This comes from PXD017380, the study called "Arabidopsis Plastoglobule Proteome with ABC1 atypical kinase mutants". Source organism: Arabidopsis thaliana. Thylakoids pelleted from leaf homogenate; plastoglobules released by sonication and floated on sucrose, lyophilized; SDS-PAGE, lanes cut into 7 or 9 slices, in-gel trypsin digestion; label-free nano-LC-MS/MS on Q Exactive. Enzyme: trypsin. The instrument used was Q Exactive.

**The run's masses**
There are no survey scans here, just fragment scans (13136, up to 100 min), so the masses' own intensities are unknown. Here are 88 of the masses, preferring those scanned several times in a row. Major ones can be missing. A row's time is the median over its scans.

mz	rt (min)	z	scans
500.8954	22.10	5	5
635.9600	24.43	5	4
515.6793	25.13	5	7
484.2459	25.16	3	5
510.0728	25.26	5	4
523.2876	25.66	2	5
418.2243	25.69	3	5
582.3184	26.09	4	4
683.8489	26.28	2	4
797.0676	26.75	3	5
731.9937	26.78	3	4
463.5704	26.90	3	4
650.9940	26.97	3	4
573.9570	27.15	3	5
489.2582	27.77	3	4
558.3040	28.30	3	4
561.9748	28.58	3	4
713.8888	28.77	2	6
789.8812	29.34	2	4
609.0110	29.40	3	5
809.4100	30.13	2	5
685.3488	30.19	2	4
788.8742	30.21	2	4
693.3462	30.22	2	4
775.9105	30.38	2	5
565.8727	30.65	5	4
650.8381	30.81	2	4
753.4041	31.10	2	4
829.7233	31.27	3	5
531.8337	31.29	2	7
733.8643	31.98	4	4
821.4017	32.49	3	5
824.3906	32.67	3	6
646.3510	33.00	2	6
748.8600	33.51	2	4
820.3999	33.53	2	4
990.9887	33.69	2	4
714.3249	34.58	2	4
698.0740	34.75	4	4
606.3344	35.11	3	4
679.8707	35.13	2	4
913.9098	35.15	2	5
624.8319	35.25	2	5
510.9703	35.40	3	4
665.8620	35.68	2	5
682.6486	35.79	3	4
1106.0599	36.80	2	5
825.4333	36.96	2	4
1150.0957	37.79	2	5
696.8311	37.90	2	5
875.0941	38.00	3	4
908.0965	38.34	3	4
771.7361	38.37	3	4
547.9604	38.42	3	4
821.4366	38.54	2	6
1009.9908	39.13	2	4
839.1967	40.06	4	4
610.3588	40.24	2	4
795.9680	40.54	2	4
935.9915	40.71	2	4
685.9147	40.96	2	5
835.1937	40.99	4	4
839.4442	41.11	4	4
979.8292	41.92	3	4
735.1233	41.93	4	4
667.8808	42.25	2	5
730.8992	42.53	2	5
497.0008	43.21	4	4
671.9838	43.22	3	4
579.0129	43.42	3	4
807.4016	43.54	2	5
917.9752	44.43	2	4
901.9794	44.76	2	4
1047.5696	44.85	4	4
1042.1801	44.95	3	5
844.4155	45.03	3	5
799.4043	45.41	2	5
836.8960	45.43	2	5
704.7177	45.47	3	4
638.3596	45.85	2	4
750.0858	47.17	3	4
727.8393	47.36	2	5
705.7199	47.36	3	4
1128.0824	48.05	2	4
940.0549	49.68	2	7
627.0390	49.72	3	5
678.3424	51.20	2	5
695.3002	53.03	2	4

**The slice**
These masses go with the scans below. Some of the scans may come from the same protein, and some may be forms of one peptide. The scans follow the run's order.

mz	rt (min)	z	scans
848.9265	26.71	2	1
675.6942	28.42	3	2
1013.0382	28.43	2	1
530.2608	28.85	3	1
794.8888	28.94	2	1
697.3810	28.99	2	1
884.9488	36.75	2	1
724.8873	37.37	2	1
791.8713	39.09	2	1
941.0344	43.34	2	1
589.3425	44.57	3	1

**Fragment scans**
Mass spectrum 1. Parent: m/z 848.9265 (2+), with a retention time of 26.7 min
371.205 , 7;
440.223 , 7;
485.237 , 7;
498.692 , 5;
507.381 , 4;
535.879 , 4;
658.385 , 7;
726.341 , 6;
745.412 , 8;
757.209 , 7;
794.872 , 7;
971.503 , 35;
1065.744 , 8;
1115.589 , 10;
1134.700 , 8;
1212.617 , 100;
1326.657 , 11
Top hit: PTATNPGSPESPVEVSK, very likely
From: hypothetical protein (AT9943_LOCUS13791, A0A7G2EVJ2)
Assigned peaks: {"658.39": "y6", "745.41": "y7", "971.50": "y9", "1212.62": "y12", "1326.66": "y13", "485.24": "b5", "726.34": "b8"}

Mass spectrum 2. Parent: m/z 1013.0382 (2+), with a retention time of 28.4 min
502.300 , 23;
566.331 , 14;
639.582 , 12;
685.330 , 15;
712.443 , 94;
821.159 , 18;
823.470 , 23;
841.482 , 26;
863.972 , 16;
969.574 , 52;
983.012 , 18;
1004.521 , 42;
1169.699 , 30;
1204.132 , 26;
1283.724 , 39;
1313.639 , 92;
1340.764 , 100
Top hit: ANIEQEGNTVKEPIQNIK, very likely
From: Lipoxygenase 2, chloroplastic (LOX2, P38418)
Assigned peaks: {"502.30": "y4", "712.44": "y6", "841.48": "y7", "969.57": "y8", "1169.70": "y10", "1283.72": "y11", "1340.76": "y12", "1313.64": "b12", "823.47": "y7-H2O", "1004.52": "p-NH3²⁺", "566.33": "internal PIQNI"}

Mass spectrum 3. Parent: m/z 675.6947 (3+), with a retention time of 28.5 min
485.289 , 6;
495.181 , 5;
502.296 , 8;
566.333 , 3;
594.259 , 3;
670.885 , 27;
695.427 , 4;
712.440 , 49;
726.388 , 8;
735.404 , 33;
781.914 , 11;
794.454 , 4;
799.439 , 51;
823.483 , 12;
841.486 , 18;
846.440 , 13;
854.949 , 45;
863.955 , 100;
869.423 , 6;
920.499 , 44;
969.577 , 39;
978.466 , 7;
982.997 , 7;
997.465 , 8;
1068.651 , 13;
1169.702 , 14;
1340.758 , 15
The same neutral mass as scan 2, at another charge and at about the same time. Recurring here: that scan's y4, y6, y7, y8, y10 and y12.
Top hit: ANIEQEGNTVKEPIQNIK, near certain
From: Lipoxygenase 2, chloroplastic (LOX2, P38418)
Assigned peaks: {"502.30": "y4", "712.44": "y6", "841.49": "y7", "969.58": "y8", "485.29": "y8²⁺", "1068.65": "y9", "1169.70": "y10", "1340.76": "y12", "670.89": "y12²⁺", "735.40": "y13²⁺", "799.44": "y14²⁺", "863.96": "y15²⁺", "920.50": "y16²⁺", "823.48": "y7-H2O", "726.39": "y13-H2O²⁺", "854.95": "y15-H2O²⁺", "566.33": "internal PIQNI"}

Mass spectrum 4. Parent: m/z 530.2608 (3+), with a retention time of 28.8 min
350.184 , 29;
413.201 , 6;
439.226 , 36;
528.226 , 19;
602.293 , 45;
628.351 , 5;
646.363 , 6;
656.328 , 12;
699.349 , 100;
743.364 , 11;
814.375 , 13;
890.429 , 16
Top hit: FSKPSVEDPYYTR, very likely
From: Chloroplastic import inner membrane translocase subunit HP30-2 (HP30-2, Q9FLT9)
Assigned peaks: {"439.23": "y3", "602.29": "y4", "699.35": "y5", "814.38": "y6", "646.36": "b6", "890.43": "b8", "628.35": "b6-H2O", "413.20": "internal PSVE"}

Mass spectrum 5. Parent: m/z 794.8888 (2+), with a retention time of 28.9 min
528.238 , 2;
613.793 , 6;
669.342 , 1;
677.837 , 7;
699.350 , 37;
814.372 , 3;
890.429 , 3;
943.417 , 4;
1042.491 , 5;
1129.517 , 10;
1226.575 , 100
The same neutral mass as scan 4, at another charge and at about the same time. The peaks in common include that scan's b8, y5 and y6.
Top hit: FSKPSVEDPYYTR, near certain
From: Chloroplastic import inner membrane translocase subunit HP30-2 (HP30-2, Q9FLT9)
Assigned peaks: {"699.35": "y5", "814.37": "y6", "943.42": "y7", "1042.49": "y8", "1129.52": "y9", "1226.58": "y10", "613.79": "y10²⁺", "677.84": "y11²⁺", "890.43": "b8"}

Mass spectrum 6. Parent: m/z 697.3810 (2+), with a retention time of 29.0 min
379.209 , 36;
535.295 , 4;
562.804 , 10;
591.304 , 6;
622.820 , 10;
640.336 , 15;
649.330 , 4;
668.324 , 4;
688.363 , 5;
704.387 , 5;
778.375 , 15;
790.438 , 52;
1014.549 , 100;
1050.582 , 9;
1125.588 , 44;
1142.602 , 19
Top hit: IHQPNVLEDSIK selected as M+1, very likely
From: hypothetical protein (AT9943_LOCUS13791, A0A7G2EVJ2)
Assigned peaks: {"591.30": "y5", "704.39": "y6", "1014.55": "y9", "1142.60": "y10", "640.34": "y11²⁺", "379.21": "b3", "1125.59": "y10-NH3", "562.80": "y10-H2O²⁺", "688.36": "p-NH3²⁺", "668.32": "internal PNVLED"}

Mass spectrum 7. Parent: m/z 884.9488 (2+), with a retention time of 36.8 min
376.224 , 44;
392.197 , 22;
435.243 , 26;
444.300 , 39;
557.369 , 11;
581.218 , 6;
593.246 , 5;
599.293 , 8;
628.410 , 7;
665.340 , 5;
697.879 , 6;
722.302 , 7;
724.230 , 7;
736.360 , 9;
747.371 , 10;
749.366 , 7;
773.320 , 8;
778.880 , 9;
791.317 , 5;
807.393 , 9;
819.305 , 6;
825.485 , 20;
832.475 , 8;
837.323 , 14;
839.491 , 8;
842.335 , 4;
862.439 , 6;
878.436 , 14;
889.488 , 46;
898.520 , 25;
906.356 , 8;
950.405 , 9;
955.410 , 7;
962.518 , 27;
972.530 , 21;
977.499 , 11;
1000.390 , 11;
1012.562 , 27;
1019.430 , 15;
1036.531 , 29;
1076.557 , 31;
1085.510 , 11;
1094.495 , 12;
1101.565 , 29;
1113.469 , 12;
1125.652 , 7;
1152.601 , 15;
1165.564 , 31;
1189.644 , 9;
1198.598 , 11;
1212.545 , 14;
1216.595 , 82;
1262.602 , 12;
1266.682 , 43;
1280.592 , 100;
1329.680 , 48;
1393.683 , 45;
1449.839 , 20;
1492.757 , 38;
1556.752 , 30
Top hit: LVYLDEM(ox)GGM(ox)AISIPK, near certain
From: NAD(P)H-quinone oxidoreductase chain 4, chloroplastic (ndhD, P26288)
Assigned peaks: {"557.37": "y5", "628.41": "y6", "832.48": "y8", "889.49": "y9", "1036.53": "y10", "1165.56": "y11", "1280.59": "y12", "1393.68": "y13", "1556.75": "y14", "778.88": "y14²⁺", "376.22": "b3", "1212.55": "b11", "972.53": "y10-CH4SO", "1101.57": "y11-CH4SO", "1216.60": "y12-CH4SO", "1262.60": "y12-H2O", "1329.68": "y13-CH4SO", "1492.76": "y14-CH4SO"}

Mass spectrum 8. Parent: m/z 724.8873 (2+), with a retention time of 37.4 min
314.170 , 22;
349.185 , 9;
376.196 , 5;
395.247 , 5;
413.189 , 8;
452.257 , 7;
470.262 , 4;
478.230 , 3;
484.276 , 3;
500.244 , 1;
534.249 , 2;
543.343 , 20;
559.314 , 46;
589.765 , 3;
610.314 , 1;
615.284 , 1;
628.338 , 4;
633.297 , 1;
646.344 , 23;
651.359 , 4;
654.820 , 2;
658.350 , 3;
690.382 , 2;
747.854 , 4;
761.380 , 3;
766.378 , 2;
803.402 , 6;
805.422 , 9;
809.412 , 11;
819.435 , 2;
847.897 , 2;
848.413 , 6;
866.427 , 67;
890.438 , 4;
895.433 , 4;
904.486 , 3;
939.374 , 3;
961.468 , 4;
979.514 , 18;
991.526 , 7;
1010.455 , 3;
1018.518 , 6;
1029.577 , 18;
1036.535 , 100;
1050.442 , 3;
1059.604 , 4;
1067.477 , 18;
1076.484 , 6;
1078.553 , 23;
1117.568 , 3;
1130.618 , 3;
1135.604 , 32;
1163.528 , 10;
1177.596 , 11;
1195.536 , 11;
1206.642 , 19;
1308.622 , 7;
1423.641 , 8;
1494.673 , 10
Top hit: ELAVGLGYSPLDSK, near certain
From: Probable inactive shikimate kinase like 2, chloroplastic (SKL2, O82290)
Assigned peaks: {"559.31": "y5", "646.34": "y6", "809.41": "y7", "866.43": "y8", "979.51": "y9", "1036.54": "y10", "1135.60": "y11", "1206.64": "y12", "314.17": "b3", "470.26": "b5", "628.34": "y6-H2O", "848.41": "y8-H2O", "1018.52": "y10-H2O", "651.36": "y13-H2O²⁺", "452.26": "b5-H2O"}

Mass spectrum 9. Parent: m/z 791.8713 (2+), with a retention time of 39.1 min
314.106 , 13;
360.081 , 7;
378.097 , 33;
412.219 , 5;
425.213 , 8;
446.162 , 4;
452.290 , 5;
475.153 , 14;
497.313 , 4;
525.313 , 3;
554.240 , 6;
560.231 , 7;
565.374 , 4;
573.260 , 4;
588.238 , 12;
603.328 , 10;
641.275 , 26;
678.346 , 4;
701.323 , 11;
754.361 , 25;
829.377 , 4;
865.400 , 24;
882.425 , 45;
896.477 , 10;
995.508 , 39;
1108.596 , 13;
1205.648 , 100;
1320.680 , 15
Top hit: M(ox)DDPLIQLSEDYK, near certain
From: NAD(P)H-quinone oxidoreductase chain 4, chloroplastic (ndhD, P26288)
Assigned peaks: {"425.21": "y3", "554.24": "y4", "641.28": "y5", "754.36": "y6", "882.43": "y7", "995.51": "y8", "1108.60": "y9", "1205.65": "y10", "603.33": "y10²⁺", "1320.68": "y11", "378.10": "b3", "475.15": "b4", "588.24": "b5", "701.32": "b6", "829.38": "b7", "865.40": "y7-NH3", "452.29": "internal PLIQ", "565.37": "internal PLIQL"}

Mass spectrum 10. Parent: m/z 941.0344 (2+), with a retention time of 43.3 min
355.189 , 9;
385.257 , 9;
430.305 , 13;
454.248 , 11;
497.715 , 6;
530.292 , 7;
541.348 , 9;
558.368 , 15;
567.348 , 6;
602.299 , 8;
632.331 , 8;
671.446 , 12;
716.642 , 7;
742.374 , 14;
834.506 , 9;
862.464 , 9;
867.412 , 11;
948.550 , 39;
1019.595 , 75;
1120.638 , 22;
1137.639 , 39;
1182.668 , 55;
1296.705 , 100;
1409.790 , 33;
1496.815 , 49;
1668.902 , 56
Top hit: VIATSLNYANYLQILGK, near certain
From: hypothetical protein (AT9943_LOCUS13791, A0A7G2EVJ2)
Assigned peaks: {"430.31": "y4", "558.37": "y5", "671.45": "y6", "834.51": "y7", "948.55": "y8", "1019.60": "y9", "1182.67": "y10", "1296.71": "y11", "1409.79": "y12", "1496.82": "y13", "1668.90": "y15", "862.46": "b8", "567.35": "b6-H2O"}

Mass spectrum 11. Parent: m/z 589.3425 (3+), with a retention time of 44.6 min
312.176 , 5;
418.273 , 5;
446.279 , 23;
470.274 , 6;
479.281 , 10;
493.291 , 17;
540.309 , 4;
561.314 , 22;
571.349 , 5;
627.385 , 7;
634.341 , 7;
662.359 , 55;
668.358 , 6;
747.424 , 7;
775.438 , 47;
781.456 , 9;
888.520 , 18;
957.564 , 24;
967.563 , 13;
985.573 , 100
Top hit: GLLADPTLPLLTDSALR, very likely
From: Chloroplastic import inner membrane translocase subunit HP30-2 (HP30-2, Q9FLT9)
Assigned peaks: {"446.28": "y4", "561.31": "y5", "662.36": "y6", "775.44": "y7", "888.52": "y8", "985.57": "y9", "493.29": "y9²⁺", "470.27": "b5", "668.36": "b7", "781.46": "b8", "967.56": "y9-H2O", "540.31": "internal PLLTD"}

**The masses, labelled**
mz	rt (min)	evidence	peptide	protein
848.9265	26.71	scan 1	PTATNPGSPESPVEVSK	hypothetical protein (A0A7G2EVJ2)
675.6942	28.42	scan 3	ANIEQEGNTVKEPIQNIK	LOX2
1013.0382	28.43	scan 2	ANIEQEGNTVKEPIQNIK	LOX2
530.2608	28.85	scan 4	FSKPSVEDPYYTR	HP30-2
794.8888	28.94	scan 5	FSKPSVEDPYYTR	HP30-2
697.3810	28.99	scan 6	IHQPNVLEDSIK selected as M+1	hypothetical protein (A0A7G2EVJ2)
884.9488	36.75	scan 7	LVYLDEM(ox)GGM(ox)AISIPK	ndhD
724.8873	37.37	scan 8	ELAVGLGYSPLDSK	SKL2
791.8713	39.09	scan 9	M(ox)DDPLIQLSEDYK	ndhD
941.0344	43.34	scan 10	VIATSLNYANYLQILGK	hypothetical protein (A0A7G2EVJ2)
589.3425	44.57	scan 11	GLLADPTLPLLTDSALR	HP30-2

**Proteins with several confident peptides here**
- Scans 1, 6 and 10: 3 peptides of hypothetical protein (AT9943_LOCUS13791, A0A7G2EVJ2). These scans cover residues 12-28, 45-61 and 283-294 of its 348 residues.
- Scans 4, 5 and 11: 2 peptides of Chloroplastic import inner membrane translocase subunit HP30-2 (HP30-2, Q9FLT9). These scans cover residues 181-193 and 213-229 of its 259 residues.
- Scans 7 and 9: 2 peptides of NAD(P)H-quinone oxidoreductase chain 4, chloroplastic (ndhD, P26288). These scans cover residues 57-69 and 358-373 of its 500 residues.